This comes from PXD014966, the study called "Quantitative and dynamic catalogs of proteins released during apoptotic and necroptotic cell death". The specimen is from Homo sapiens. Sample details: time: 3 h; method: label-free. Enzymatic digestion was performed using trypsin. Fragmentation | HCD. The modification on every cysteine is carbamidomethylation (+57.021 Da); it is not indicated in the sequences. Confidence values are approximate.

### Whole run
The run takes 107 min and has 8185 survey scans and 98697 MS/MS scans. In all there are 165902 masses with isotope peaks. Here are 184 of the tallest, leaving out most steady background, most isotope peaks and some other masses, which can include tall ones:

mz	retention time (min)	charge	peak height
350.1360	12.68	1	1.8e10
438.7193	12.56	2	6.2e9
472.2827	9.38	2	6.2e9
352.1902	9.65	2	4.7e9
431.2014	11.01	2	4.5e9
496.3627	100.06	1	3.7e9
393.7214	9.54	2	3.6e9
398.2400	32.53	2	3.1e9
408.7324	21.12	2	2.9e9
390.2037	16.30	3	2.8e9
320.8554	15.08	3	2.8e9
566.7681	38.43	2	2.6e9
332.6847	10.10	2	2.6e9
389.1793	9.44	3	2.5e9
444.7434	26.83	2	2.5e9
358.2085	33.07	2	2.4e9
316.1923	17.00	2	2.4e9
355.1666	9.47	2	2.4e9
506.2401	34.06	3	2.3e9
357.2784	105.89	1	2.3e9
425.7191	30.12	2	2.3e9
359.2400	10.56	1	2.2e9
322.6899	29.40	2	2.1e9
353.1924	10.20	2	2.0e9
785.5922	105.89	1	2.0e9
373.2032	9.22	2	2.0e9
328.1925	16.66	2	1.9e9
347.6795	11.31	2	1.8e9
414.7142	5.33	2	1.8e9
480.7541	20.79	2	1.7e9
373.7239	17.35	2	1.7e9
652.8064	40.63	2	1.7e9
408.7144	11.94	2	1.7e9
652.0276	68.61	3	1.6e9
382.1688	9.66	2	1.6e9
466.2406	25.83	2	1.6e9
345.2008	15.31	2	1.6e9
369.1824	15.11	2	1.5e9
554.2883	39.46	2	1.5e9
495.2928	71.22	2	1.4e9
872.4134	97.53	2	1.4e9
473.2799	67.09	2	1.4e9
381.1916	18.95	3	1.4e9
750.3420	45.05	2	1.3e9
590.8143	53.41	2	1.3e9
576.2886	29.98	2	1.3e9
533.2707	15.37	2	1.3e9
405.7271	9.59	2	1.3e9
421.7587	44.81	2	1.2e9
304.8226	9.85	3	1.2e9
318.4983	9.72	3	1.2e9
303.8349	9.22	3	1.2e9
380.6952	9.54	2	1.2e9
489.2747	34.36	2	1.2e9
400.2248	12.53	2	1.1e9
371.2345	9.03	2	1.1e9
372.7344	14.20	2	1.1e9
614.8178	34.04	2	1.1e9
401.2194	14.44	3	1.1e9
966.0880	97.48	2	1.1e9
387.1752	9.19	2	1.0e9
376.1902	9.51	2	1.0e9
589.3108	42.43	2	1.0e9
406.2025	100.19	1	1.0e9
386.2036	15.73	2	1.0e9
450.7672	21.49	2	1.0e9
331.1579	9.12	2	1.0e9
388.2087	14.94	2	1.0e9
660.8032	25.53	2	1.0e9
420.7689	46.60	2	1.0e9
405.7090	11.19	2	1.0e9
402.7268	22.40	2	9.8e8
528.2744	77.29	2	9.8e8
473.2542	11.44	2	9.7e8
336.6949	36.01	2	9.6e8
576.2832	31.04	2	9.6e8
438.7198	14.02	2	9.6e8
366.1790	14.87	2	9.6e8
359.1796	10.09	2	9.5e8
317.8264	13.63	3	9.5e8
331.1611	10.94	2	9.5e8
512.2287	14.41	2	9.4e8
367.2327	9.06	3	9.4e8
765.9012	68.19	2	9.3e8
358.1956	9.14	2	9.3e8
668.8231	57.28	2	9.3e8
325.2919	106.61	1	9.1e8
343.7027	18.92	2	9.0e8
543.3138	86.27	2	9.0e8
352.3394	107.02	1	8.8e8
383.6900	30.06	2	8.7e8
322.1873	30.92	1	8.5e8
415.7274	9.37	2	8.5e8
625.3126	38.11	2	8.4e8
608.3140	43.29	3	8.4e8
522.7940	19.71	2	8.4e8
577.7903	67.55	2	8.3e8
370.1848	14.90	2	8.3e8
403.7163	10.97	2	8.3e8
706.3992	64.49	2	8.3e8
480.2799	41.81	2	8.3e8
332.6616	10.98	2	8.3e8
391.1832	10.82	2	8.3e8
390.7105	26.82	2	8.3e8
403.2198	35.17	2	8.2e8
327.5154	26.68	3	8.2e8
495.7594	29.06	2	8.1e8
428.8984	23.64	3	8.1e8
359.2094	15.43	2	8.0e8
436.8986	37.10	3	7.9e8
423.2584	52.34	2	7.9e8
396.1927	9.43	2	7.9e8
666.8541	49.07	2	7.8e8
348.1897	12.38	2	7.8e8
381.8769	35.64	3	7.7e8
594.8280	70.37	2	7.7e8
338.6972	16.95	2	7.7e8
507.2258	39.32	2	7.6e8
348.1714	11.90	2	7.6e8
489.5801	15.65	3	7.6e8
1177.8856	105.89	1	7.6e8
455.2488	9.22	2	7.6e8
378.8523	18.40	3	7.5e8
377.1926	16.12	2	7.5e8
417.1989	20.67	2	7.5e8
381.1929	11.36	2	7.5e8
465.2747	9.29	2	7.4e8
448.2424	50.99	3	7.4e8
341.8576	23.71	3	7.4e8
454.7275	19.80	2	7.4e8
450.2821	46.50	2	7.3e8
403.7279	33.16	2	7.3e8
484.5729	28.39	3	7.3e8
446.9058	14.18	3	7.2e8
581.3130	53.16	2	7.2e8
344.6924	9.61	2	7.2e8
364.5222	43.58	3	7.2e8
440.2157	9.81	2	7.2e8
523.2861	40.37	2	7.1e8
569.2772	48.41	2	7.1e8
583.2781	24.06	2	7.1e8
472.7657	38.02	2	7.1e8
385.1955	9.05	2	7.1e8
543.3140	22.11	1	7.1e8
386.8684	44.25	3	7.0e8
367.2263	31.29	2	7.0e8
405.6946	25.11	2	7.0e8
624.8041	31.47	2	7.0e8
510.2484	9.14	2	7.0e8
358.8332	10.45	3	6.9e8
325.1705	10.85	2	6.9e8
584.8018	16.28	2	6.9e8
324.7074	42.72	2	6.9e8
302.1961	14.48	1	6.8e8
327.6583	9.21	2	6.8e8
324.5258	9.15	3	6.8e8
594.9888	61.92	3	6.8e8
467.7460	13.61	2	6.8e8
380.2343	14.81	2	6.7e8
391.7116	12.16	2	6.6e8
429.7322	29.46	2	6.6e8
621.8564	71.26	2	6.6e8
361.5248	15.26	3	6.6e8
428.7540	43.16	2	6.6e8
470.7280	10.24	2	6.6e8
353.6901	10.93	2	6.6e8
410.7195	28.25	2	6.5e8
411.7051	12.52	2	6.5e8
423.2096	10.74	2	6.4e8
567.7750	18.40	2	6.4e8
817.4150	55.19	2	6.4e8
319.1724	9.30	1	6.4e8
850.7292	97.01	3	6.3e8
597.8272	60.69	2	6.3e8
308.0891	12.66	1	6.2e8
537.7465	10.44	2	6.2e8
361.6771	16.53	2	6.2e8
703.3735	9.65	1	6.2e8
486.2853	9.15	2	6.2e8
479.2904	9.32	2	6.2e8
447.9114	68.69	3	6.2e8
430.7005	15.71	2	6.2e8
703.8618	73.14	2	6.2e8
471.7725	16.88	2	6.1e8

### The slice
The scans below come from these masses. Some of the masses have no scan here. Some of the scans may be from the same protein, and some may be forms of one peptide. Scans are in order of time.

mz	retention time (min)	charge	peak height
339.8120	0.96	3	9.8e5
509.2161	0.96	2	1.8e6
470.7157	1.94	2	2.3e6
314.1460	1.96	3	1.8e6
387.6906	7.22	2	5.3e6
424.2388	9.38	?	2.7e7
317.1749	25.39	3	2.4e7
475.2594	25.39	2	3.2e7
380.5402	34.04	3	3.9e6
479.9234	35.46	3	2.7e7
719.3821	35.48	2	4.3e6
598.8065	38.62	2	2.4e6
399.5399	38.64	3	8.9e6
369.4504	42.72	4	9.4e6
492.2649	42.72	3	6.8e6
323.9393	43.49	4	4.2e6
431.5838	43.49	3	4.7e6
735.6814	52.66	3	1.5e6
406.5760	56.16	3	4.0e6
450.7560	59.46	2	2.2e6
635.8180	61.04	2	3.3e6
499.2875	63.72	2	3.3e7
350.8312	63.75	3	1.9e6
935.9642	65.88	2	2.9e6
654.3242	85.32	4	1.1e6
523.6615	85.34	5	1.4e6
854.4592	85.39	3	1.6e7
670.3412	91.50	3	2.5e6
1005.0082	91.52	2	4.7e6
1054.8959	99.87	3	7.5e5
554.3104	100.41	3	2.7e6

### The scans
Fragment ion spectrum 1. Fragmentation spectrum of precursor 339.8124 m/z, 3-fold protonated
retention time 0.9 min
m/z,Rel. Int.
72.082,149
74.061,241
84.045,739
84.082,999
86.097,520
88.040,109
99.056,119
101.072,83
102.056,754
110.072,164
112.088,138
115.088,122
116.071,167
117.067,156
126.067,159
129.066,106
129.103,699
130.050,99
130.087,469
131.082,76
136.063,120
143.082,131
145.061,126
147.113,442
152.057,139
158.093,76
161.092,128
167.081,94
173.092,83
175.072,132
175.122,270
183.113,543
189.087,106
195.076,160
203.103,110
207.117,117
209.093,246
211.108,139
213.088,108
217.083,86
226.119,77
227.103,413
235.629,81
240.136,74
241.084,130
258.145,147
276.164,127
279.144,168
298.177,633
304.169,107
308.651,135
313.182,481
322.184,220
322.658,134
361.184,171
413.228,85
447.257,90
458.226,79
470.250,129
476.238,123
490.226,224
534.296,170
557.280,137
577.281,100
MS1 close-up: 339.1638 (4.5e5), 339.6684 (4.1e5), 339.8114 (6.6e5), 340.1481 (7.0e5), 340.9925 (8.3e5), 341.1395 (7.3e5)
Candidates: {"EEDSSGHTR": "99%"}
From: DNA mismatch repair protein Msh6 (MSH6, P52701)
Ion assignments:
| m/z | ion |
|---|---|
| 175.122 | y_1 |
| 276.164 | y_2 |
| 413.228 | y_3 |
| 207.117 | y_3^2+ |
| 470.250 | y_4 |
| 235.629 | y_4^2+ |
| 557.280 | y_5 |
| 279.144 | y_5^2+ |
| 322.658 | y_6^2+ |
| 158.093 | y_1-17 |
| 241.084 | b_2-18 |
| 102.056 | a_1 |
| 74.061 | imm(T) |
| 84.045 | imm(E-18) |
| 88.040 | imm(D) |
| 110.072 | imm(H) |
| 112.088 | imm(R-17) |

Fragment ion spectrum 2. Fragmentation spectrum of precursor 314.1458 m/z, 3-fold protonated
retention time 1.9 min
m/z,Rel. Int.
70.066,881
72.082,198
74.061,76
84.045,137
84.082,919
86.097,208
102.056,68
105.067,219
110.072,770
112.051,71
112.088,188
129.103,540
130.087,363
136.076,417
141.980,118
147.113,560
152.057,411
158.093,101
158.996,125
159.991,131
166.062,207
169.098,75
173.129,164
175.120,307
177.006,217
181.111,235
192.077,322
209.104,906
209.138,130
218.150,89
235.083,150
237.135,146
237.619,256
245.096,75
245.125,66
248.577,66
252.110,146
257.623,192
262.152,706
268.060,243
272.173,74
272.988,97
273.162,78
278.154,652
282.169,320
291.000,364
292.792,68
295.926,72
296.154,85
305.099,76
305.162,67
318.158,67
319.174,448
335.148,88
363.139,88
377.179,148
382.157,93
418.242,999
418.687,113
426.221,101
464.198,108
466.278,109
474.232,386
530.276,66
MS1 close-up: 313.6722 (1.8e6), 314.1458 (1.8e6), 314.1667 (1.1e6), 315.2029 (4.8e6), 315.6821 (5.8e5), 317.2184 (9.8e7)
Candidates: {"SQNHPDSR": "95%"}
From: DNA mismatch repair protein Msh6 (MSH6, P52701)
Ion assignments:
| m/z | ion |
|---|---|
| 175.120 | y_1 |
| 262.152 | y_2 |
| 377.179 | y_3 |
| 474.232 | y_4 |
| 237.619 | y_4^2+ |
| 158.093 | y_1-17 |
| 245.125 | y_2-17 |
| 418.687 | y_7-17^2+ |
| 70.066 | imm(P) |
| 84.045 | imm(Q-17) |
| 110.072 | imm(H) |
| 112.088 | imm(R-17) |

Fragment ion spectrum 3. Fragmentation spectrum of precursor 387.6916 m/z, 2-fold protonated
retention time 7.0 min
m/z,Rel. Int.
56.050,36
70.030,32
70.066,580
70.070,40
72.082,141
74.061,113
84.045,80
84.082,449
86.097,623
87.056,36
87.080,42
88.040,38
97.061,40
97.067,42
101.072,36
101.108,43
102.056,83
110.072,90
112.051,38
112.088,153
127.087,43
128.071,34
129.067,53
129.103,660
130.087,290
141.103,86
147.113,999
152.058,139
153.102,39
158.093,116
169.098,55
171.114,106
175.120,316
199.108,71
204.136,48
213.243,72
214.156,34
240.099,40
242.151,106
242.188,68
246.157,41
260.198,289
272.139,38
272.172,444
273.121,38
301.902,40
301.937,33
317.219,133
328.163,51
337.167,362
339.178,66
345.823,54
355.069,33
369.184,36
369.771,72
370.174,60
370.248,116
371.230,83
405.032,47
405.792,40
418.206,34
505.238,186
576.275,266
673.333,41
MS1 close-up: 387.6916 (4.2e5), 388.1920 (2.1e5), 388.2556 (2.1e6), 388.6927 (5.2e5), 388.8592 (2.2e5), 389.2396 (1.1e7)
Candidates: {"TPASQDR": "99%"}
From: Cell division cycle 5-like protein (CDC5L, Q99459)
Ion assignments:
| m/z | ion |
|---|---|
| 175.120 | y_1 |
| 418.206 | y_3 |
| 505.238 | y_4 |
| 576.275 | y_5 |
| 673.333 | y_6 |
| 337.167 | y_6^2+ |
| 199.108 | b_2 |
| 158.093 | y_1-17 |
| 272.139 | y_2-18 |
| 273.121 | y_2-17 |
| 328.163 | y_6-18^2+ |
| 74.061 | a_1 |
| 171.114 | a_2 |
| 242.151 | a_3 |
| 70.066 | imm(P) |
| 84.045 | imm(Q-17) |
| 88.040 | imm(D) |
| 101.072 | imm(Q) |
| 112.088 | imm(R-17) |

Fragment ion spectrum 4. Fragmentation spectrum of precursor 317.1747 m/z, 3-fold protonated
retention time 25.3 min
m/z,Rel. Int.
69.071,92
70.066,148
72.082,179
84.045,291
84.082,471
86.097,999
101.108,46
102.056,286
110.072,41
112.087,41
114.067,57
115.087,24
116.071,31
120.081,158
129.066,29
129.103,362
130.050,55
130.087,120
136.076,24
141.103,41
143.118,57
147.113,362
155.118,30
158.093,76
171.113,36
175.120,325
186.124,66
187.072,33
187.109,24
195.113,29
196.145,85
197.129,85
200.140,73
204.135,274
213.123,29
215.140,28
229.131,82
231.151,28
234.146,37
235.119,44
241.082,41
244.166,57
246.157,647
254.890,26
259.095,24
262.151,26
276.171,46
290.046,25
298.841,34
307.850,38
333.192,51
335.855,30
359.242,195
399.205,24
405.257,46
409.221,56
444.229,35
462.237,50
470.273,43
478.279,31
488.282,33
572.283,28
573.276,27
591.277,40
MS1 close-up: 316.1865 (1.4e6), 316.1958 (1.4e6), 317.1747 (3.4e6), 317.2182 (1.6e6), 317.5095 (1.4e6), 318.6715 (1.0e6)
Candidates: {"KFGEEIAR": "99%"}
From: Programmed cell death 6-interacting protein (PDCD6IP, Q8WUM4)
Ion assignments:
| m/z | ion |
|---|---|
| 175.120 | y_1 |
| 246.157 | y_2 |
| 359.242 | y_3 |
| 488.282 | y_4 |
| 276.171 | b_2 |
| 333.192 | b_3 |
| 462.237 | b_4 |
| 591.277 | b_5 |
| 158.093 | y_1-17 |
| 229.131 | y_2-17 |
| 470.273 | y_4-18 |
| 444.229 | b_4-18 |
| 573.276 | b_5-18 |
| 101.108 | a_1 |
| 187.072 | GE internal |
| 241.082 | EE-18 internal |
| 259.095 | EE internal |
| 84.045 | imm(E-18) |
| 84.082 | imm(K-17) |
| 86.097 | imm(L/I) |
| 102.056 | imm(E) |
| 112.087 | imm(R-17) |
| 120.081 | imm(F) |

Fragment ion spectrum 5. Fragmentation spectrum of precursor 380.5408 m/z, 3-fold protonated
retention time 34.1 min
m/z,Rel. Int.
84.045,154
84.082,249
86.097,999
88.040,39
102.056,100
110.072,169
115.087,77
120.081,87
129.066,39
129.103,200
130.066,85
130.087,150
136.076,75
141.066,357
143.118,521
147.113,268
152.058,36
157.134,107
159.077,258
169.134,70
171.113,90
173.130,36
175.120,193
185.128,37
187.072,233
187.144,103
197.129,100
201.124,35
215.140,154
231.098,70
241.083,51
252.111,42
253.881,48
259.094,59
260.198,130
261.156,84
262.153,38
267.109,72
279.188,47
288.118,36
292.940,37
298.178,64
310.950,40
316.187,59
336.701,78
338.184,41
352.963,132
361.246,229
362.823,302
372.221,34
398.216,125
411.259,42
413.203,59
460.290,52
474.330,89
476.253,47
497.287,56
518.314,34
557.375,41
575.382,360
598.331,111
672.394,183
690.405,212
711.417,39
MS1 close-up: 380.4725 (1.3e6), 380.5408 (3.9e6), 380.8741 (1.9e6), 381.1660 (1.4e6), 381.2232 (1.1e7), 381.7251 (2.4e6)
Candidates: {"GLEEITVHNK": "99%"}
From: Kinesin-like protein KIF11 (KIF11, P52732)
Ion assignments:
| m/z | ion |
|---|---|
| 147.113 | y_1 |
| 261.156 | y_2 |
| 398.216 | y_3 |
| 497.287 | y_4 |
| 598.331 | y_5 |
| 711.417 | y_6 |
| 171.113 | b_2 |
| 129.103 | y_1-18 |
| 130.087 | y_1-17 |
| 476.253 | y_8-18^2+ |
| 143.118 | a_2 |
| 338.184 | TVH internal |
| 84.045 | imm(E-18) |
| 84.082 | imm(K-17) |
| 86.097 | imm(L/I) |
| 102.056 | imm(E) |
| 110.072 | imm(H) |

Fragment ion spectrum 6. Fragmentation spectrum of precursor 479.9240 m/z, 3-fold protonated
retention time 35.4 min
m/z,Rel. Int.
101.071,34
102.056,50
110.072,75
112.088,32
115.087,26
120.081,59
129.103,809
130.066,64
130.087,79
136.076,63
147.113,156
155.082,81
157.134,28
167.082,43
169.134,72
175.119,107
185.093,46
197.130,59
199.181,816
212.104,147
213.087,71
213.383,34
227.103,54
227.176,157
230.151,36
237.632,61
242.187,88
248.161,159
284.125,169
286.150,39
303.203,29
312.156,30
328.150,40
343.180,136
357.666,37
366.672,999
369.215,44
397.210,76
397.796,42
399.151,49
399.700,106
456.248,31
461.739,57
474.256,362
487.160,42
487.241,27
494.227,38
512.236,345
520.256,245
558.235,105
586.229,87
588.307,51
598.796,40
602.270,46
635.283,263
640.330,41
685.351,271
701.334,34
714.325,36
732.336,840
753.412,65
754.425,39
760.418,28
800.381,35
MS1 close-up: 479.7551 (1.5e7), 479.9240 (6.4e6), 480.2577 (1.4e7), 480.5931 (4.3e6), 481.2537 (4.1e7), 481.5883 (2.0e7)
Candidates: {"LKPGEIDPNPETK": "99%"}
From: Cell division cycle 5-like protein (CDC5L, Q99459)
Ion assignments:
| m/z | ion |
|---|---|
| 147.113 | y_1 |
| 248.161 | y_2 |
| 474.256 | y_4 |
| 237.632 | y_4^2+ |
| 685.351 | y_6 |
| 343.180 | y_6^2+ |
| 800.381 | y_7 |
| 598.796 | y_11^2+ |
| 242.187 | b_2 |
| 753.412 | b_7 |
| 129.103 | y_1-18 |
| 130.087 | y_1-17 |
| 230.151 | y_2-18 |
| 456.248 | y_4-18 |
| 102.056 | imm(E) |

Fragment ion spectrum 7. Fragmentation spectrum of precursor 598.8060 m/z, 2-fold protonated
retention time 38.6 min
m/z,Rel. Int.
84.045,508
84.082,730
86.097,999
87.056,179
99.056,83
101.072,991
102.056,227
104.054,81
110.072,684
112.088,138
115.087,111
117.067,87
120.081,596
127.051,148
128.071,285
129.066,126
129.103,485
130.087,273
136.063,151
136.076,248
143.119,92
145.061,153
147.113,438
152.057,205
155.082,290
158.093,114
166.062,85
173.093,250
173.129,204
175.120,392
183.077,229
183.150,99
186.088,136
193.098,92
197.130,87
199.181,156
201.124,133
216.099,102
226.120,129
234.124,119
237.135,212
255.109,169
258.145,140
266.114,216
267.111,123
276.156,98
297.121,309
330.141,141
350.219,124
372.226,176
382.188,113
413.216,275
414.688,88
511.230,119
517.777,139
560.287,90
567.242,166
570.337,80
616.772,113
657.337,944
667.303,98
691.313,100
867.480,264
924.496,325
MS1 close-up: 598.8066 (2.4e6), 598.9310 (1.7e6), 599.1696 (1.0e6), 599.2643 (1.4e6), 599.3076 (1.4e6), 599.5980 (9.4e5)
Candidates: {"GSQGPLPFHEK": "99%"}
From: Mitochondrial dicarboxylate carrier (SLC25A10, Q9UBX3)
Ion assignments:
| m/z | ion |
|---|---|
| 147.113 | y_1 |
| 276.156 | y_2 |
| 413.216 | y_3 |
| 560.287 | y_4 |
| 657.337 | y_5 |
| 867.480 | y_7 |
| 924.496 | y_8 |
| 145.061 | b_2 |
| 330.141 | b_4 |
| 129.103 | y_1-18 |
| 130.087 | y_1-17 |
| 258.145 | y_2-18 |
| 517.777 | y_9-18^2+ |
| 127.051 | b_2-18 |
| 255.109 | b_3-18 |
| 117.067 | a_2 |
| 382.188 | PFH internal |
| 511.230 | PFHE internal |
| 84.045 | imm(E-18) |
| 84.082 | imm(K-17) |
| 86.097 | imm(L/I) |
| 101.072 | imm(Q) |
| 102.056 | imm(E) |
| 110.072 | imm(H) |
| 120.081 | imm(F) |

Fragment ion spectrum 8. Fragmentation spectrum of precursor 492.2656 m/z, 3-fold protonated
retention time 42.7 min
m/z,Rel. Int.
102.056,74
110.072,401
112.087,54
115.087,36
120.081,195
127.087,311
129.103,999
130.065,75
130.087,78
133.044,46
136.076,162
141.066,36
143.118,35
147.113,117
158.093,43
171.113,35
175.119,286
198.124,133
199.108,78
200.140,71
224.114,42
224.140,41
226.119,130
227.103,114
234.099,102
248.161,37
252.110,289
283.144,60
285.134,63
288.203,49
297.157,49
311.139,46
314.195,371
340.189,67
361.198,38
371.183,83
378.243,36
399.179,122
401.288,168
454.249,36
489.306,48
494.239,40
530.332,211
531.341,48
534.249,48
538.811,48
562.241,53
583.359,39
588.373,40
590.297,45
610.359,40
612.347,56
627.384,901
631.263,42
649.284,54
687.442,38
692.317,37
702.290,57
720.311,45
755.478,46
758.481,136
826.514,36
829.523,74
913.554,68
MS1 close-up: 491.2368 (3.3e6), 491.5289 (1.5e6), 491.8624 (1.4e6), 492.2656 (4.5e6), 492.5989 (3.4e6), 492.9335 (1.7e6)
Candidates: {"GGHFYSAKPEILR": "99%"}
From: DNA mismatch repair protein Msh6 (MSH6, P52701)
Ion assignments:
| m/z | ion |
|---|---|
| 175.119 | y_1 |
| 288.203 | y_2 |
| 401.288 | y_3 |
| 530.332 | y_4 |
| 627.384 | y_5 |
| 314.195 | y_5^2+ |
| 755.478 | y_6 |
| 378.243 | y_6^2+ |
| 826.514 | y_7 |
| 913.554 | y_8 |
| 538.811 | y_9^2+ |
| 612.347 | y_10^2+ |
| 454.249 | y_11^3+ |
| 252.110 | b_3 |
| 399.179 | b_4 |
| 562.241 | b_5 |
| 720.311 | b_7 |
| 158.093 | y_1-17 |
| 610.359 | y_5-17 |
| 234.099 | b_3-18 |
| 631.263 | b_6-18 |
| 224.114 | a_3 |
| 371.183 | a_4 |
| 534.249 | a_5 |
| 692.317 | a_7 |
| 199.108 | PE-28 internal |
| 200.140 | AK internal |
| 227.103 | PE internal |
| 283.144 | FY-28 internal |
| 285.134 | HF internal |
| 311.139 | FY internal |
| 340.189 | PEI internal |
| 102.056 | imm(E) |
| 110.072 | imm(H) |
| 112.087 | imm(R-17) |
| 120.081 | imm(F) |
| 136.076 | imm(Y) |

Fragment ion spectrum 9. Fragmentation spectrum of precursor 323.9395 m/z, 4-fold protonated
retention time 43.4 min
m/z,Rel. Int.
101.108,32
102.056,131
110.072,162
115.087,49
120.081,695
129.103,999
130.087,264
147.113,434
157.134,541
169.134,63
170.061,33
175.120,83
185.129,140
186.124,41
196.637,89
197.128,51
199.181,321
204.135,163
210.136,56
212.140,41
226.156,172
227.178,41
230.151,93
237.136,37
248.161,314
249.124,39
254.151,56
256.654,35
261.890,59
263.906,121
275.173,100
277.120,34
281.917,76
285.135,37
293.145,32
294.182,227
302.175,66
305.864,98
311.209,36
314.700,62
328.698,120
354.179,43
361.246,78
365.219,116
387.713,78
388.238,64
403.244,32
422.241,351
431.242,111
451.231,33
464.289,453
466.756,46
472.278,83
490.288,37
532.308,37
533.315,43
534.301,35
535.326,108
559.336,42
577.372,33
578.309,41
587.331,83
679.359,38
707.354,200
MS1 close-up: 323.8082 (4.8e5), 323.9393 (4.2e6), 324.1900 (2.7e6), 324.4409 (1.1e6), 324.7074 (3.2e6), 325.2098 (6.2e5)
Candidates: {"PKPPVHFEITK": "99%"}
From: Rho GTPase-activating protein 35 (ARHGAP35, Q9NRY4)
Ion assignments:
| m/z | ion |
|---|---|
| 147.113 | y_1 |
| 248.161 | y_2 |
| 361.246 | y_3 |
| 490.288 | y_4 |
| 387.713 | y_6^2+ |
| 534.301 | y_9^2+ |
| 226.156 | b_2 |
| 328.698 | b_6^2+ |
| 466.756 | b_8^2+ |
| 129.103 | y_1-18 |
| 130.087 | y_1-17 |
| 230.151 | y_2-18 |
| 472.278 | y_4-18 |
| 237.136 | y_4-17^2+ |
| 294.182 | PPV internal |
| 431.242 | PPVH internal |
| 578.309 | PPVHF internal |
| 707.354 | PPVHFE internal |
| 101.108 | imm(K) |
| 102.056 | imm(E) |
| 110.072 | imm(H) |
| 120.081 | imm(F) |

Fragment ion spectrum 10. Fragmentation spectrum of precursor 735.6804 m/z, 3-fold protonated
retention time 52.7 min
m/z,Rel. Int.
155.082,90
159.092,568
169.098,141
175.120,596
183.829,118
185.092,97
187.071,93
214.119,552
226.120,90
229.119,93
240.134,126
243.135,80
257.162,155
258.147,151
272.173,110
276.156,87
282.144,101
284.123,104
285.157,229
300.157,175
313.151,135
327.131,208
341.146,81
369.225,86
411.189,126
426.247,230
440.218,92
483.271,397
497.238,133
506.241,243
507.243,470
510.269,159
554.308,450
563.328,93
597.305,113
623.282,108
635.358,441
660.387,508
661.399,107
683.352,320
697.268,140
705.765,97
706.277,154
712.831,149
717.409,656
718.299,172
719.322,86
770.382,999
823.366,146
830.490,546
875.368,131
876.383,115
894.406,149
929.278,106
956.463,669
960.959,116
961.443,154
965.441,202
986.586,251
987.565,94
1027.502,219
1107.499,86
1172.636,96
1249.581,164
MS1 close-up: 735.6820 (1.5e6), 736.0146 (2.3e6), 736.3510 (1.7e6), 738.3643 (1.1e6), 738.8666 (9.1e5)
Candidates: {"AAAAPGASPSPGGDAAWSEAGPGPR": "99%"}
From: DNA mismatch repair protein Msh6 (MSH6, P52701)
Ion assignments:
| m/z | ion |
|---|---|
| 175.120 | y_1 |
| 272.173 | y_2 |
| 426.247 | y_4 |
| 483.271 | y_5 |
| 554.308 | y_6 |
| 683.352 | y_7 |
| 770.382 | y_8 |
| 956.463 | y_9 |
| 1027.502 | y_10 |
| 712.831 | y_15^2+ |
| 960.959 | y_21^2+ |
| 214.119 | b_3 |
| 285.157 | b_4 |
| 510.269 | b_7 |
| 597.305 | b_8 |
| 1107.499 | b_14 |
| 1249.581 | b_16 |
| 257.162 | a_4 |
| 155.082 | PG internal |
| 169.098 | AP internal |
| 185.092 | SP internal |
| 187.071 | DA internal |
| 226.120 | APG internal |
| 240.134 | AAP internal |
| 282.144 | PSP internal |
| 313.151 | PGAS internal |
| 327.131 | PGGD internal |
| 497.238 | PGASPS internal |
| 159.092 | imm(W) |

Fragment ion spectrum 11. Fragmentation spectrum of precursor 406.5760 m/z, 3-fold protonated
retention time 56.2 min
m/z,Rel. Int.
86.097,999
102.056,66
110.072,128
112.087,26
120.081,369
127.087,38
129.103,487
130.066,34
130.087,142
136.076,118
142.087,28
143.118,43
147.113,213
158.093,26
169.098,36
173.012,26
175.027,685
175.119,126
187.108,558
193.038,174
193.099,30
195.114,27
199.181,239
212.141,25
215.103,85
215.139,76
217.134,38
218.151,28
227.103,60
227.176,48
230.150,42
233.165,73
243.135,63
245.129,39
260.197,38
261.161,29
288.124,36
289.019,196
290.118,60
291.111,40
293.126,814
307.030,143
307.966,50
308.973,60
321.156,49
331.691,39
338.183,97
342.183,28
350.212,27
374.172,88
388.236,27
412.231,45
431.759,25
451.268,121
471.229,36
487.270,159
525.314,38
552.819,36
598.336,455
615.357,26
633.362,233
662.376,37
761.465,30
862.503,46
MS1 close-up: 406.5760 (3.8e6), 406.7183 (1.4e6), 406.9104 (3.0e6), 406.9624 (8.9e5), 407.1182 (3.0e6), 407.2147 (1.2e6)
Candidates: {"LLETKPEFLK": "99%"}
From: Rho GTPase-activating protein 35 (ARHGAP35, Q9NRY4)
Ion assignments:
| m/z | ion |
|---|---|
| 147.113 | y_1 |
| 260.197 | y_2 |
| 633.362 | y_5 |
| 761.465 | y_6 |
| 862.503 | y_7 |
| 431.759 | y_7^2+ |
| 552.819 | y_9^2+ |
| 227.176 | b_2 |
| 129.103 | y_1-18 |
| 130.087 | y_1-17 |
| 615.357 | y_5-18 |
| 487.270 | y_8-18^2+ |
| 199.181 | a_2 |
| 374.172 | PEF internal |
| 86.097 | imm(L/I) |
| 102.056 | imm(E) |
| 120.081 | imm(F) |
Further peaks fit a co-eluting peptide: FPPEASGYLHIGHAK (4+), giving y_2 218.151, b_2 245.129, b_3 342.183, y_4 412.231, y_5 525.314, y_6 662.376

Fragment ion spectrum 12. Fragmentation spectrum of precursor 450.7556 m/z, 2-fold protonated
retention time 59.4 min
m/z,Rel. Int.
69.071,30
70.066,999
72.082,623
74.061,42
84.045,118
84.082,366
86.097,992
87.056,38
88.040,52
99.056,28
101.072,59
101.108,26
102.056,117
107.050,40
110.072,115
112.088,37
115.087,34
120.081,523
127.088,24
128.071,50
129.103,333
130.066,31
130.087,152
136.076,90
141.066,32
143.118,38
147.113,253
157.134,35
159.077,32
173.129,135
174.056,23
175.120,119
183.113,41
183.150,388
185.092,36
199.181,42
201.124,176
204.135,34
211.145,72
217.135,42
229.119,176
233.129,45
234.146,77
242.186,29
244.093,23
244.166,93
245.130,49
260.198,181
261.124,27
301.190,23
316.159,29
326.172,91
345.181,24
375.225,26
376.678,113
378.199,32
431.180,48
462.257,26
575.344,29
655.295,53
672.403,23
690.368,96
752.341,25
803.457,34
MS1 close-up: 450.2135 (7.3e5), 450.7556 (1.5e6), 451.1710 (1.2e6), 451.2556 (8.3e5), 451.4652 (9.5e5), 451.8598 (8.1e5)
Candidates: {"PIDLSDLK": "99%"}
From: Mapk-regulated corepressor-interacting protein 1 (MCRIP1, C9JLW8)
Ion assignments:
| m/z | ion |
|---|---|
| 147.113 | y_1 |
| 260.198 | y_2 |
| 375.225 | y_3 |
| 462.257 | y_4 |
| 575.344 | y_5 |
| 690.368 | y_6 |
| 803.457 | y_7 |
| 211.145 | b_2 |
| 326.172 | b_3 |
| 129.103 | y_1-18 |
| 130.087 | y_1-17 |
| 242.186 | y_2-18 |
| 183.150 | a_2 |
| 173.129 | LS-28 internal |
| 183.113 | LS-18 internal |
| 201.124 | LS internal |
| 229.119 | ID internal |
| 431.180 | DLSD internal |
| 70.066 | imm(P) |
| 84.082 | imm(K-17) |
| 86.097 | imm(L/I) |
| 88.040 | imm(D) |
| 101.108 | imm(K) |

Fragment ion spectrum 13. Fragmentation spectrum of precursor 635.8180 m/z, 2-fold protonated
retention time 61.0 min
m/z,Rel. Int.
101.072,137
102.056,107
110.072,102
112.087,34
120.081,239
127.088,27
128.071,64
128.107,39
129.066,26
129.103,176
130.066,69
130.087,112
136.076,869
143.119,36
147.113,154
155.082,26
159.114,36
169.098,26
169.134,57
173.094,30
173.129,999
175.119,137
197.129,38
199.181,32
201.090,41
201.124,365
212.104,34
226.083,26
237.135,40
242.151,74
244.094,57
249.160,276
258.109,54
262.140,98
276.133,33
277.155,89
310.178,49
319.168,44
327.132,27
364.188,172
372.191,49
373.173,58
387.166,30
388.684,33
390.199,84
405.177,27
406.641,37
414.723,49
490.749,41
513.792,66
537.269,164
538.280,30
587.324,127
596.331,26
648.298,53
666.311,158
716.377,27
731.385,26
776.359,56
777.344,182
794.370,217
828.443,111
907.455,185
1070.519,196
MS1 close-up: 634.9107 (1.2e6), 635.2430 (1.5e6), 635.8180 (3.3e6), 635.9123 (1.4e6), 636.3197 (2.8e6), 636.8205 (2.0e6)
Candidates: {"SIYLQEFQDK": "99%"}
From: Src kinase-associated phosphoprotein 2 (SKAP2, O75563)
Ion assignments:
| m/z | ion |
|---|---|
| 147.113 | y_1 |
| 262.140 | y_2 |
| 390.199 | y_3 |
| 537.269 | y_4 |
| 666.311 | y_5 |
| 794.370 | y_6 |
| 907.455 | y_7 |
| 1070.519 | y_8 |
| 201.124 | b_2 |
| 364.188 | b_3 |
| 129.103 | y_1-18 |
| 130.087 | y_1-17 |
| 372.191 | y_3-18 |
| 373.173 | y_3-17 |
| 648.298 | y_5-18 |
| 776.359 | y_6-18 |
| 777.344 | y_6-17 |
| 388.684 | y_6-18^2+ |
| 587.324 | b_5-18 |
| 173.129 | a_2 |
| 242.151 | LQ internal |
| 244.094 | QD internal |
| 249.160 | IY-28 internal |
| 258.109 | QE internal |
| 276.133 | FQ internal |
| 277.155 | IY internal |
| 387.166 | QEF-18 internal |
| 405.177 | QEF internal |
| 101.072 | imm(Q) |
| 102.056 | imm(E) |
| 120.081 | imm(F) |
| 136.076 | imm(Y) |

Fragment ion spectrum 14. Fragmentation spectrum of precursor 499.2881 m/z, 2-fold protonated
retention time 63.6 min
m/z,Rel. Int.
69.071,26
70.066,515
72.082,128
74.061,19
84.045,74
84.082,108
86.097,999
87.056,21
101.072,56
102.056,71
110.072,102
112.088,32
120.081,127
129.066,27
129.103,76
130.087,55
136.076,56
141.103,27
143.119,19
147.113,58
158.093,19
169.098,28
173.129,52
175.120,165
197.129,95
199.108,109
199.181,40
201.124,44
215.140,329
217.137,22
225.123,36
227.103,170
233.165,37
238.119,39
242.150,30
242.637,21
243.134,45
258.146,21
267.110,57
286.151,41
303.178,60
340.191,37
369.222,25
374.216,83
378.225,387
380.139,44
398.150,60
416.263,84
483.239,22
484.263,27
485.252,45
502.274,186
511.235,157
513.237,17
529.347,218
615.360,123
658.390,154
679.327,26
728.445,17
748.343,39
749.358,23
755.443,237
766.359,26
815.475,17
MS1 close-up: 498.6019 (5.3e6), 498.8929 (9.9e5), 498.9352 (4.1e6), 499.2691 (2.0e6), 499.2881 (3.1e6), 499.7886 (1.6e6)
Candidates: {"ELPELLQR": "99%"}
From: Programmed cell death 6-interacting protein (PDCD6IP, Q8WUM4)
Ion assignments:
| m/z | ion |
|---|---|
| 175.120 | y_1 |
| 303.178 | y_2 |
| 416.263 | y_3 |
| 529.347 | y_4 |
| 658.390 | y_5 |
| 755.443 | y_6 |
| 378.225 | y_6^2+ |
| 243.134 | b_2 |
| 340.191 | b_3 |
| 158.093 | y_1-17 |
| 286.151 | y_2-17 |
| 369.222 | y_6-18^2+ |
| 225.123 | b_2-18 |
| 102.056 | a_1 |
| 215.140 | a_2 |
| 199.108 | PE-28 internal |
| 227.103 | PE internal |
| 242.150 | LQ internal |
| 70.066 | imm(P) |
| 84.045 | imm(E-18) |
| 86.097 | imm(L/I) |
| 101.072 | imm(Q) |
| 112.088 | imm(R-17) |
Further peaks fit a co-eluting peptide: HEMLPASLIQAQR (3+), giving b_2 267.110, y_3 374.216, b_3 398.150, y_4 502.274, b_4 511.235, y_5 615.360, b_6 679.327, y_6 728.445, b_7 766.359, y_7 815.475

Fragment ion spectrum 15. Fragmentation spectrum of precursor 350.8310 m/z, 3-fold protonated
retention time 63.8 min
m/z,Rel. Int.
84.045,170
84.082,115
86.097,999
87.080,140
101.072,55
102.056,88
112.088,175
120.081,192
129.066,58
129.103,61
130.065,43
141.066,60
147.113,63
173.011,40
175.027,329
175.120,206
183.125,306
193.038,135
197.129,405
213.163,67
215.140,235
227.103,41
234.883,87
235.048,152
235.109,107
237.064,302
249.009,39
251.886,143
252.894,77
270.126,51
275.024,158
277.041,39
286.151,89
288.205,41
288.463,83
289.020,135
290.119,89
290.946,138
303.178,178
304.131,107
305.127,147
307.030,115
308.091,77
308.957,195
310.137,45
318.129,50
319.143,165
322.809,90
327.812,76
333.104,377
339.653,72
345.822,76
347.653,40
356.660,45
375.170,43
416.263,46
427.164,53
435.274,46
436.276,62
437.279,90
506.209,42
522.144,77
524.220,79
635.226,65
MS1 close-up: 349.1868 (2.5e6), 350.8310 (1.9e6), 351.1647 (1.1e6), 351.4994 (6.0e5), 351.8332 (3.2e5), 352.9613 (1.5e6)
Candidates: {"ELPELLQR plus an iron(III) ion in place of three protons (+52.911 Da), site not determined": "45%"}
From: Programmed cell death 6-interacting protein (PDCD6IP, Q8WUM4), if the peptide is right
Ion assignments:
| m/z | ion |
|---|---|
| 175.120 | y_1 |
| 303.178 | y_2 |
| 416.263 | y_3 |
| 522.144 | b_4 |
| 635.226 | b_5 |
| 286.151 | y_2-17 |
| 102.056 | a_1 |
| 215.140 | a_2 |
| 84.045 | imm(E-18) |
| 86.097 | imm(L/I) |
| 101.072 | imm(Q) |
| 112.088 | imm(R-17) |

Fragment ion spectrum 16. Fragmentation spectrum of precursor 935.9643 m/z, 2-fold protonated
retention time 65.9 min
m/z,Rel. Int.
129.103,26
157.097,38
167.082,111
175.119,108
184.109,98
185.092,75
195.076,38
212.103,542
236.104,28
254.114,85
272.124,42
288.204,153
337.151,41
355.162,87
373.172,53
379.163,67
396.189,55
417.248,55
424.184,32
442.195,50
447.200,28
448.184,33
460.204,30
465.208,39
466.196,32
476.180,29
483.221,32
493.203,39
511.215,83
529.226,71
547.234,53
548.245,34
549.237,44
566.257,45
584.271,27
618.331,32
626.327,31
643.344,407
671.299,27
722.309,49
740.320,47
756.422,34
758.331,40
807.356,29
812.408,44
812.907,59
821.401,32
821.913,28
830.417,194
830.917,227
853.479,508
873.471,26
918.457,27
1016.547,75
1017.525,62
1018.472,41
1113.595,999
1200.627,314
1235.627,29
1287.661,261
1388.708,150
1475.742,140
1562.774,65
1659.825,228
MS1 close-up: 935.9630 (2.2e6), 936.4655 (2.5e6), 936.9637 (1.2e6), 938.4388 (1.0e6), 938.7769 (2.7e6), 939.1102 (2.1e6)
Candidates: {"PNPSSTSSPYPLPEEIR": "99%"}
From: Src kinase-associated phosphoprotein 2 (SKAP2, O75563)
Ion assignments:
| m/z | ion |
|---|---|
| 175.119 | y_1 |
| 288.204 | y_2 |
| 417.248 | y_3 |
| 643.344 | y_5 |
| 756.422 | y_6 |
| 853.479 | y_7 |
| 1016.547 | y_8 |
| 1113.595 | y_9 |
| 1200.627 | y_10 |
| 1287.661 | y_11 |
| 1388.708 | y_12 |
| 1475.742 | y_13 |
| 1562.774 | y_14 |
| 1659.825 | y_15 |
| 830.417 | y_15^2+ |
| 212.103 | b_2 |
| 396.189 | b_4 |
| 483.221 | b_5 |
| 584.271 | b_6 |
| 671.299 | b_7 |
| 758.331 | b_8 |
| 195.076 | b_2-17 |
| 379.163 | b_4-17 |
| 465.208 | b_5-18 |
| 466.196 | b_5-17 |
| 566.257 | b_6-18 |
| 740.320 | b_8-18 |
| 184.109 | a_2 |
| 157.097 | PS-28 internal |
| 167.082 | PS-18 internal |
| 185.092 | PS internal |
| 254.114 | PSS-18 internal |
| 272.124 | PSS internal |
| 373.172 | PSST internal |
| 460.204 | PSSTS internal |
| 547.234 | PSSTSS internal |
| 830.917 | y_15^2+ M+1 |

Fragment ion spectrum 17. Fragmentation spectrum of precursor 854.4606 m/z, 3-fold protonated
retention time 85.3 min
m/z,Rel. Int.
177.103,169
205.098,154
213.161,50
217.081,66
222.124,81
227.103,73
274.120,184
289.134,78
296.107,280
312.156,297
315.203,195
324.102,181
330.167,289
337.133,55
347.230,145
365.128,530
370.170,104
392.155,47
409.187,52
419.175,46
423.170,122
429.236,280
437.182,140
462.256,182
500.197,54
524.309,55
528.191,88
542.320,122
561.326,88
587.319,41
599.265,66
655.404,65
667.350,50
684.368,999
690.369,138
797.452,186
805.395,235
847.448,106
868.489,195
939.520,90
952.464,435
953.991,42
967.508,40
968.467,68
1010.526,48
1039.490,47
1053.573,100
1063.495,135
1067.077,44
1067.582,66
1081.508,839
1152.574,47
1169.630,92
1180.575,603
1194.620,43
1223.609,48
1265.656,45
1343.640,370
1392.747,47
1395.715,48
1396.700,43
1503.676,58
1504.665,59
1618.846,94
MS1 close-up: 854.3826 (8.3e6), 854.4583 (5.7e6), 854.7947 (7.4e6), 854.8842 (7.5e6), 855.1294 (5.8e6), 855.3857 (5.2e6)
Candidates: {"DTIVLLCKPEPELNAAIPSANPAK": "99%"}
From: Programmed cell death 6-interacting protein (PDCD6IP, Q8WUM4)
Ion assignments:
| m/z | ion |
|---|---|
| 315.203 | y_3 |
| 587.319 | y_6 |
| 684.368 | y_7 |
| 797.452 | y_8 |
| 868.489 | y_9 |
| 939.520 | y_10 |
| 1053.573 | y_11 |
| 1392.747 | y_14 |
| 1618.846 | y_16 |
| 953.991 | y_18^2+ |
| 1010.526 | y_19^2+ |
| 217.081 | b_2 |
| 330.167 | b_3 |
| 429.236 | b_4 |
| 542.320 | b_5 |
| 655.404 | b_6 |
| 1169.630 | b_10 |
| 1395.715 | b_12 |
| 847.448 | b_15^2+ |
| 1067.077 | b_20^2+ |
| 667.350 | y_7-17 |
| 312.156 | b_3-18 |
| 524.309 | b_5-18 |
| 370.170 | PSAN internal |
| 1067.582 | b_20^2+ M+1 |

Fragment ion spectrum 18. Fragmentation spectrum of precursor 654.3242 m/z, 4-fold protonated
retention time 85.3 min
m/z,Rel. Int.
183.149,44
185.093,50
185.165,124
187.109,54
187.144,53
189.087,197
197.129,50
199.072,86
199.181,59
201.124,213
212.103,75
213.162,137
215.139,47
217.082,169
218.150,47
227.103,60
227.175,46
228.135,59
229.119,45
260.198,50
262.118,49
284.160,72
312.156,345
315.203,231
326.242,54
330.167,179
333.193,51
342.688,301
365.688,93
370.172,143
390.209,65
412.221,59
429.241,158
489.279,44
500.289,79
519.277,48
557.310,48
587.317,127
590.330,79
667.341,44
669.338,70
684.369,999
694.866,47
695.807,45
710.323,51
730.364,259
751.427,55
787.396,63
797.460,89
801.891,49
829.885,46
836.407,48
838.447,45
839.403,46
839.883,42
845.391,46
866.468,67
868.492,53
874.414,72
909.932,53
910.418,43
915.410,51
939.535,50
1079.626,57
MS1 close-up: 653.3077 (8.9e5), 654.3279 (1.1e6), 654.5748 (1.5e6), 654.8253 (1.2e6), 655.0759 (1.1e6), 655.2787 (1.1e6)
Candidates: {"DTIVLLCKPEPELNAAIPSANPAK and an iron(III) ion in place of three protons (+52.911 Da), position not fixed by the fragments": "40%"}
From: Programmed cell death 6-interacting protein (PDCD6IP, Q8WUM4), if the peptide is right
Ion assignments:
| m/z | ion |
|---|---|
| 218.150 | y_2 |
| 315.203 | y_3 |
| 500.289 | y_5 |
| 587.317 | y_6 |
| 684.369 | y_7 |
| 342.688 | y_7^2+ |
| 797.460 | y_8 |
| 868.492 | y_9 |
| 939.535 | y_10 |
| 217.082 | b_2 |
| 330.167 | b_3 |
| 201.124 | y_2-17 |
| 412.221 | y_4-17 |
| 667.341 | y_7-17 |
| 199.072 | b_2-18 |
| 312.156 | b_3-18 |
| 189.087 | a_2 |
| 185.093 | PS internal |
| 185.165 | IV-28 internal |
| 187.144 | TI-28 internal |
| 197.129 | TI-18 internal |
| 199.181 | LL-28 internal |
| 212.103 | NP internal |
| 213.162 | IV internal |
| 215.139 | TI internal |
| 227.103 | PE internal |
| 227.175 | LL internal |
| 228.135 | LN internal |
| 326.242 | IVL internal |
| 370.172 | PSAN internal |

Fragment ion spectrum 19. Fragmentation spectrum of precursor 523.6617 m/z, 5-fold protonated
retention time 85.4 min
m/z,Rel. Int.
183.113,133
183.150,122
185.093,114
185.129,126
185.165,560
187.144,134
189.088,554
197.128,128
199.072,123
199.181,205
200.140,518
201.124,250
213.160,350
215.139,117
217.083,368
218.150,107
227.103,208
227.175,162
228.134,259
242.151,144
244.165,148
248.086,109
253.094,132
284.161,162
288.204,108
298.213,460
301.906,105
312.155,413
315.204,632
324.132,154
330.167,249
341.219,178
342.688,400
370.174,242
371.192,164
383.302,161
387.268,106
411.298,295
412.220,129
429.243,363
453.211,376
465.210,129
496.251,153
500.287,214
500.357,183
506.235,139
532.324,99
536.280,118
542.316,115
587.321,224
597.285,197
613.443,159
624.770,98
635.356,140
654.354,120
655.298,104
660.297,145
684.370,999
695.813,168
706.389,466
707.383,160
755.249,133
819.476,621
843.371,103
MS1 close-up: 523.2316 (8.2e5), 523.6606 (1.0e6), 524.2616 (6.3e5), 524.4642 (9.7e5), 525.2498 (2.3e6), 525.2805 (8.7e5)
Candidates: {"DTIVLLCKPEPELNAAIPSANPAK with an iron(III) ion in place of three protons (+52.911 Da); the site is not settled": "40%"}
From: Programmed cell death 6-interacting protein (PDCD6IP, Q8WUM4), if the peptide is right
Ion assignments:
| m/z | ion |
|---|---|
| 218.150 | y_2 |
| 315.204 | y_3 |
| 500.287 | y_5 |
| 587.321 | y_6 |
| 684.370 | y_7 |
| 342.688 | y_7^2+ |
| 217.083 | b_2 |
| 330.167 | b_3 |
| 542.316 | b_5 |
| 660.297 | b_11^2+ |
| 200.140 | y_2-18 |
| 201.124 | y_2-17 |
| 412.220 | y_4-17 |
| 199.072 | b_2-18 |
| 312.155 | b_3-18 |
| 189.088 | a_2 |
| 370.174 | PSAN internal |

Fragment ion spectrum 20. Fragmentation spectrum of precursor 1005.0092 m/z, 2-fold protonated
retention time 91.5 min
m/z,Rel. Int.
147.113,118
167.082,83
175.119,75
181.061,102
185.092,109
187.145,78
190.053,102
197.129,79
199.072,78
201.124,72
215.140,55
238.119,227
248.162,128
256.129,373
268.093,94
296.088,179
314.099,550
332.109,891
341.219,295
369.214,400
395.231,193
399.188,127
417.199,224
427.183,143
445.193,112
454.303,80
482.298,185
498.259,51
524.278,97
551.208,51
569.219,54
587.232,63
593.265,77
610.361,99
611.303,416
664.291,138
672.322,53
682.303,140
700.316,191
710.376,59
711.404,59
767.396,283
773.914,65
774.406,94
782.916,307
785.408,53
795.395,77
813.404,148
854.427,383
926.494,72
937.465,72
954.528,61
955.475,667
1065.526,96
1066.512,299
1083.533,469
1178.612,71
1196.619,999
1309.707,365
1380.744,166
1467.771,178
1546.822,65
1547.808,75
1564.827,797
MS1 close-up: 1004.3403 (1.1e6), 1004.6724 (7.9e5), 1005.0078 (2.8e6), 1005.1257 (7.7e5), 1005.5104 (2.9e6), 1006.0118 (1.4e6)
Candidates: {"ESDLPSAILQTSGVSEFTK": "99%"}
From: Cell division cycle 5-like protein (CDC5L, Q99459)
Ion assignments:
| m/z | ion |
|---|---|
| 147.113 | y_1 |
| 248.162 | y_2 |
| 395.231 | y_3 |
| 524.278 | y_4 |
| 611.303 | y_5 |
| 710.376 | y_6 |
| 767.396 | y_7 |
| 854.427 | y_8 |
| 955.475 | y_9 |
| 1083.533 | y_10 |
| 1196.619 | y_11 |
| 1309.707 | y_12 |
| 1380.744 | y_13 |
| 1467.771 | y_14 |
| 1564.827 | y_15 |
| 782.916 | y_15^2+ |
| 332.109 | b_3 |
| 445.193 | b_4 |
| 700.316 | b_7 |
| 813.404 | b_8 |
| 926.494 | b_9 |
| 937.465 | y_9-18 |
| 1065.526 | y_10-18 |
| 1066.512 | y_10-17 |
| 1178.612 | y_11-18 |
| 1546.822 | y_15-18 |
| 1547.808 | y_15-17 |
| 773.914 | y_15-18^2+ |
| 774.406 | y_15-17^2+ |
| 199.072 | b_2-18 |
| 314.099 | b_3-18 |
| 427.183 | b_4-18 |
| 682.303 | b_7-18 |
| 795.395 | b_8-18 |
| 417.199 | a_4 |
| 672.322 | a_7 |
| 785.408 | a_8 |
| 167.082 | PS-18 internal |
| 185.092 | PS internal |
| 238.119 | PSA-18 internal |
| 256.129 | PSA internal |
| 369.214 | LPSA internal |
| 482.298 | PSAIL internal |
| 610.361 | PSAILQ internal |

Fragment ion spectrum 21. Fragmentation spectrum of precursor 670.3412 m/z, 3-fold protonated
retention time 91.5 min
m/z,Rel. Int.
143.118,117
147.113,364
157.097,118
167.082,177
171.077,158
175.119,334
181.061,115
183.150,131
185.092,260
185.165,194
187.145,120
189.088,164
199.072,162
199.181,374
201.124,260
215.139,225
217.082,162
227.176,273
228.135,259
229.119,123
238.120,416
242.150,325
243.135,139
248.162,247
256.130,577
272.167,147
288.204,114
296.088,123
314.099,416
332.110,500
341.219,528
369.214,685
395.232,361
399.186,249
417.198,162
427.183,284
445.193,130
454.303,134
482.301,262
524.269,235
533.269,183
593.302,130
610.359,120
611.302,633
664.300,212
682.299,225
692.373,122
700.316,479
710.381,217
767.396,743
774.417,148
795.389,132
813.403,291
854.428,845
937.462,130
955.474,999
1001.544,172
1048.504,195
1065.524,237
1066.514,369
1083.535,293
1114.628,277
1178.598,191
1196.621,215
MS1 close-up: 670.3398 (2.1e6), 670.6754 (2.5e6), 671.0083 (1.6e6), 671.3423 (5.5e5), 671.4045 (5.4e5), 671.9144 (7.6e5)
The same neutral mass as scan 20, in a different charge state and at about the same time. Shared peaks include scan 20's y_4, y_5, y_6, y_7, y_8, y_9, y_10 and y_11.
Candidates: {"ESDLPSAILQTSGVSEFTK": "99%"}
From: Cell division cycle 5-like protein (CDC5L, Q99459)
Ion assignments:
| m/z | ion |
|---|---|
| 147.113 | y_1 |
| 248.162 | y_2 |
| 395.232 | y_3 |
| 524.269 | y_4 |
| 611.302 | y_5 |
| 710.381 | y_6 |
| 767.396 | y_7 |
| 854.428 | y_8 |
| 955.474 | y_9 |
| 1083.535 | y_10 |
| 1196.621 | y_11 |
| 217.082 | b_2 |
| 332.110 | b_3 |
| 445.193 | b_4 |
| 700.316 | b_7 |
| 813.403 | b_8 |
| 593.302 | y_5-18 |
| 937.462 | y_9-18 |
| 1065.524 | y_10-18 |
| 1066.514 | y_10-17 |
| 533.269 | y_10-18^2+ |
| 1178.598 | y_11-18 |
| 199.072 | b_2-18 |
| 314.099 | b_3-18 |
| 427.183 | b_4-18 |
| 682.299 | b_7-18 |
| 795.389 | b_8-18 |
| 189.088 | a_2 |
| 417.198 | a_4 |
| 157.097 | GV internal |
| 167.082 | PS-18 internal |
| 185.092 | PS internal |
| 199.181 | IL-28 internal |
| 201.124 | DL-28 internal |
| 227.176 | IL internal |
| 229.119 | DL internal |
| 238.120 | PSA-18 internal |
| 242.150 | LQ internal |
| 256.130 | PSA internal |
| 369.214 | LPSA internal |
| 482.301 | PSAIL internal |
| 610.359 | PSAILQ internal |

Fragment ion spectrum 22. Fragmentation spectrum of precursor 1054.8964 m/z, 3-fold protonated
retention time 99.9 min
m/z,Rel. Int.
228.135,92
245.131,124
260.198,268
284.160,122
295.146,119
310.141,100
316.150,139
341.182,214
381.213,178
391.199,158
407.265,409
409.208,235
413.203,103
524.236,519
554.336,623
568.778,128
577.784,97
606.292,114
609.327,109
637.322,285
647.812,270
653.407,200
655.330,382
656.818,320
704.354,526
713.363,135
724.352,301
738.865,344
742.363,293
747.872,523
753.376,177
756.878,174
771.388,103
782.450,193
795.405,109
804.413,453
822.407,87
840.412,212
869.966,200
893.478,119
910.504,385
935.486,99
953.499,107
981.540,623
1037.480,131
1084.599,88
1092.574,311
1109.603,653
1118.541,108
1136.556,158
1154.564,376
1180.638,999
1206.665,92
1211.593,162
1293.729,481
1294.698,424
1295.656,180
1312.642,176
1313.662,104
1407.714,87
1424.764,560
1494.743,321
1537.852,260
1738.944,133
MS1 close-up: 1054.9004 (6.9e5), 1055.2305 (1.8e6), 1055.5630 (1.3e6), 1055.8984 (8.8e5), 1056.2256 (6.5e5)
Candidates: {"EPTVDISPDTVGTLSLIMLAQAQEVFFLK": "99%"}
From: Programmed cell death 6-interacting protein (PDCD6IP, Q8WUM4)
Ion assignments:
| m/z | ion |
|---|---|
| 260.198 | y_2 |
| 407.265 | y_3 |
| 554.336 | y_4 |
| 653.407 | y_5 |
| 782.450 | y_6 |
| 910.504 | y_7 |
| 981.540 | y_8 |
| 1109.603 | y_9 |
| 1180.638 | y_10 |
| 1293.729 | y_11 |
| 1424.764 | y_12 |
| 1537.852 | y_13 |
| 655.330 | b_6 |
| 742.363 | b_7 |
| 1154.564 | b_11 |
| 1211.593 | b_12 |
| 1312.642 | b_13 |
| 1738.944 | b_17 |
| 893.478 | y_7-17 |
| 1092.574 | y_9-17 |
| 310.141 | b_3-18 |
| 409.208 | b_4-18 |
| 524.236 | b_5-18 |
| 637.322 | b_6-18 |
| 724.352 | b_7-18 |
| 1037.480 | b_10-18 |
| 1136.556 | b_11-18 |
| 1407.714 | b_14-18 |
| 1494.743 | b_15-18 |
| 245.131 | IM internal |
| 295.146 | FF internal |
| 316.150 | TVD internal |
| 413.203 | PTVD internal |

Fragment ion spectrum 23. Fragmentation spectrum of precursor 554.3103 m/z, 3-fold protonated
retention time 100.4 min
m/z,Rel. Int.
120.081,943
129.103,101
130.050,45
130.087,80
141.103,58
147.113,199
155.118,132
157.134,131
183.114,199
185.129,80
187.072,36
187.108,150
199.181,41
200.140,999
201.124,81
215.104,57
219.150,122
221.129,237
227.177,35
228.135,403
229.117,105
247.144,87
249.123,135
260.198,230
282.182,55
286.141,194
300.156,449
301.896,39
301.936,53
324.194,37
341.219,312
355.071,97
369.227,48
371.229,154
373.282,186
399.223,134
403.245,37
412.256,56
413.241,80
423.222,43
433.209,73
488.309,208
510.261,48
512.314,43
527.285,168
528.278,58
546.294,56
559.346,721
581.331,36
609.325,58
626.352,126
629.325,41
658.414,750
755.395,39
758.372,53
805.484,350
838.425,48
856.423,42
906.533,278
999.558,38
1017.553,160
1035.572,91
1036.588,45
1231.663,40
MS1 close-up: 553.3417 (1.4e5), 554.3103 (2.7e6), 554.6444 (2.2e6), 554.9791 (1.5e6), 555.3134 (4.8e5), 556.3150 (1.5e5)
Candidates: {"NLLADVETFVADILK": "99%"}
From: Src kinase-associated phosphoprotein 2 (SKAP2, O75563)
Ion assignments:
| m/z | ion |
|---|---|
| 147.113 | y_1 |
| 260.198 | y_2 |
| 373.282 | y_3 |
| 488.309 | y_4 |
| 559.346 | y_5 |
| 658.414 | y_6 |
| 805.484 | y_7 |
| 403.245 | y_7^2+ |
| 906.533 | y_8 |
| 1035.572 | y_9 |
| 228.135 | b_2 |
| 341.219 | b_3 |
| 412.256 | b_4 |
| 527.285 | b_5 |
| 626.352 | b_6 |
| 755.395 | b_7 |
| 129.103 | y_1-18 |
| 130.087 | y_1-17 |
| 1231.663 | y_11-18 |
| 324.194 | b_3-17 |
| 510.261 | b_5-17 |
| 609.325 | b_6-17 |
| 838.425 | b_8-18 |
| 200.140 | a_2 |
| 157.134 | LA-28 internal |
| 185.129 | LA internal |
| 187.072 | AD internal |
| 187.108 | DV-28 internal |
| 199.181 | LL-28 internal |
| 201.124 | VE-28 internal |
| 215.104 | DV internal |
| 219.150 | FV-28 internal |
| 221.129 | TF-28 internal |
| 227.177 | LL internal |
| 229.117 | VE internal |
| 247.144 | FV internal |
| 249.123 | TF internal |
| 286.141 | ADV internal |
| 300.156 | LAD internal |
| 399.223 | LADV internal |
| 413.241 | LLAD internal |
| 433.209 | FVAD internal |
| 120.081 | imm(F) |

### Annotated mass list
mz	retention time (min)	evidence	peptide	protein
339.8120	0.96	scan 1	EEDSSGHTR	MSH6
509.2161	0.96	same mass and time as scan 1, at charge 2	EEDSSGHTR	MSH6
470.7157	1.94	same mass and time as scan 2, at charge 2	SQNHPDSR	MSH6
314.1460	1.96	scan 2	SQNHPDSR	MSH6
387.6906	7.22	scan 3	TPASQDR	CDC5L
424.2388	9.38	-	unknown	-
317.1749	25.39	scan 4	KFGEEIAR	PDCD6IP
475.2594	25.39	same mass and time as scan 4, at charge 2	KFGEEIAR	PDCD6IP
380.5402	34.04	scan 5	GLEEITVHNK	KIF11
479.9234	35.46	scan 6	LKPGEIDPNPETK	CDC5L
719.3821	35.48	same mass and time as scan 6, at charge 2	LKPGEIDPNPETK	CDC5L
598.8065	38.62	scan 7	GSQGPLPFHEK	SLC25A10
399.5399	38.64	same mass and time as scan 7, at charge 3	GSQGPLPFHEK	SLC25A10
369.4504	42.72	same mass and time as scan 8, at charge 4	GGHFYSAKPEILR	MSH6
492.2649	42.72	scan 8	GGHFYSAKPEILR	MSH6
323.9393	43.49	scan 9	PKPPVHFEITK	ARHGAP35
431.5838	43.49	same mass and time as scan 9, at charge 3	PKPPVHFEITK	ARHGAP35
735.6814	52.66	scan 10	AAAAPGASPSPGGDAAWSEAGPGPR	MSH6
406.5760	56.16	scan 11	LLETKPEFLK	ARHGAP35
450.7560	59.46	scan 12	PIDLSDLK	MCRIP1
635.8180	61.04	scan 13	SIYLQEFQDK	SKAP2
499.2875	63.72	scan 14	ELPELLQR	PDCD6IP
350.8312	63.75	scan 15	ELPELLQR with an iron(III) ion in place of three protons (+52.911 Da); the site is not settled (only a guess)	PDCD6IP, if the peptide is right
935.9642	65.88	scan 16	PNPSSTSSPYPLPEEIR	SKAP2
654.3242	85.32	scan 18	DTIVLLCKPEPELNAAIPSANPAK, carrying an iron(III) ion in place of three protons (+52.911 Da) at an undetermined site (only a guess)	PDCD6IP, if the peptide is right
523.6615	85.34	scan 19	DTIVLLCKPEPELNAAIPSANPAK + an iron(III) ion in place of three protons (+52.911 Da) (site open) (only a guess)	PDCD6IP, if the peptide is right
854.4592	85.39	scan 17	DTIVLLCKPEPELNAAIPSANPAK	PDCD6IP
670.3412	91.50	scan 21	ESDLPSAILQTSGVSEFTK	CDC5L
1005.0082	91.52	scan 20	ESDLPSAILQTSGVSEFTK	CDC5L
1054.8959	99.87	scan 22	EPTVDISPDTVGTLSLIMLAQAQEVFFLK	PDCD6IP
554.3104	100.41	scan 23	NLLADVETFVADILK	SKAP2

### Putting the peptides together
- Scans 1, 2, 8 and 10: 4 peptides of DNA mismatch repair protein Msh6 (MSH6, P52701). These scans cover residues 34-58, 162-174, 546-554 and 834-841 of its 1360 residues.
- Scans 3, 6, 20 and 21: 3 peptides of Cell division cycle 5-like protein (CDC5L, Q99459). These scans cover residues 123-135, 272-290 and 355-361 of its 802 residues.
- Scans 4, 14, 17 and 22: 4 peptides of Programmed cell death 6-interacting protein (PDCD6IP, Q8WUM4). These scans cover residues 174-202, 269-276, 439-446 and 518-541 of its 868 residues. Scans 15, 18 and 19 may belong here too.
- Scans 9 and 11: 2 peptides of Rho GTPase-activating protein 35 (ARHGAP35, Q9NRY4). These scans cover residues 369-378 and 1043-1053 of its 1499 residues.
- Scans 13, 16 and 23: 3 peptides of Src kinase-associated phosphoprotein 2 (SKAP2, O75563). These scans cover residues 2-33 and 57-66 of its 359 residues.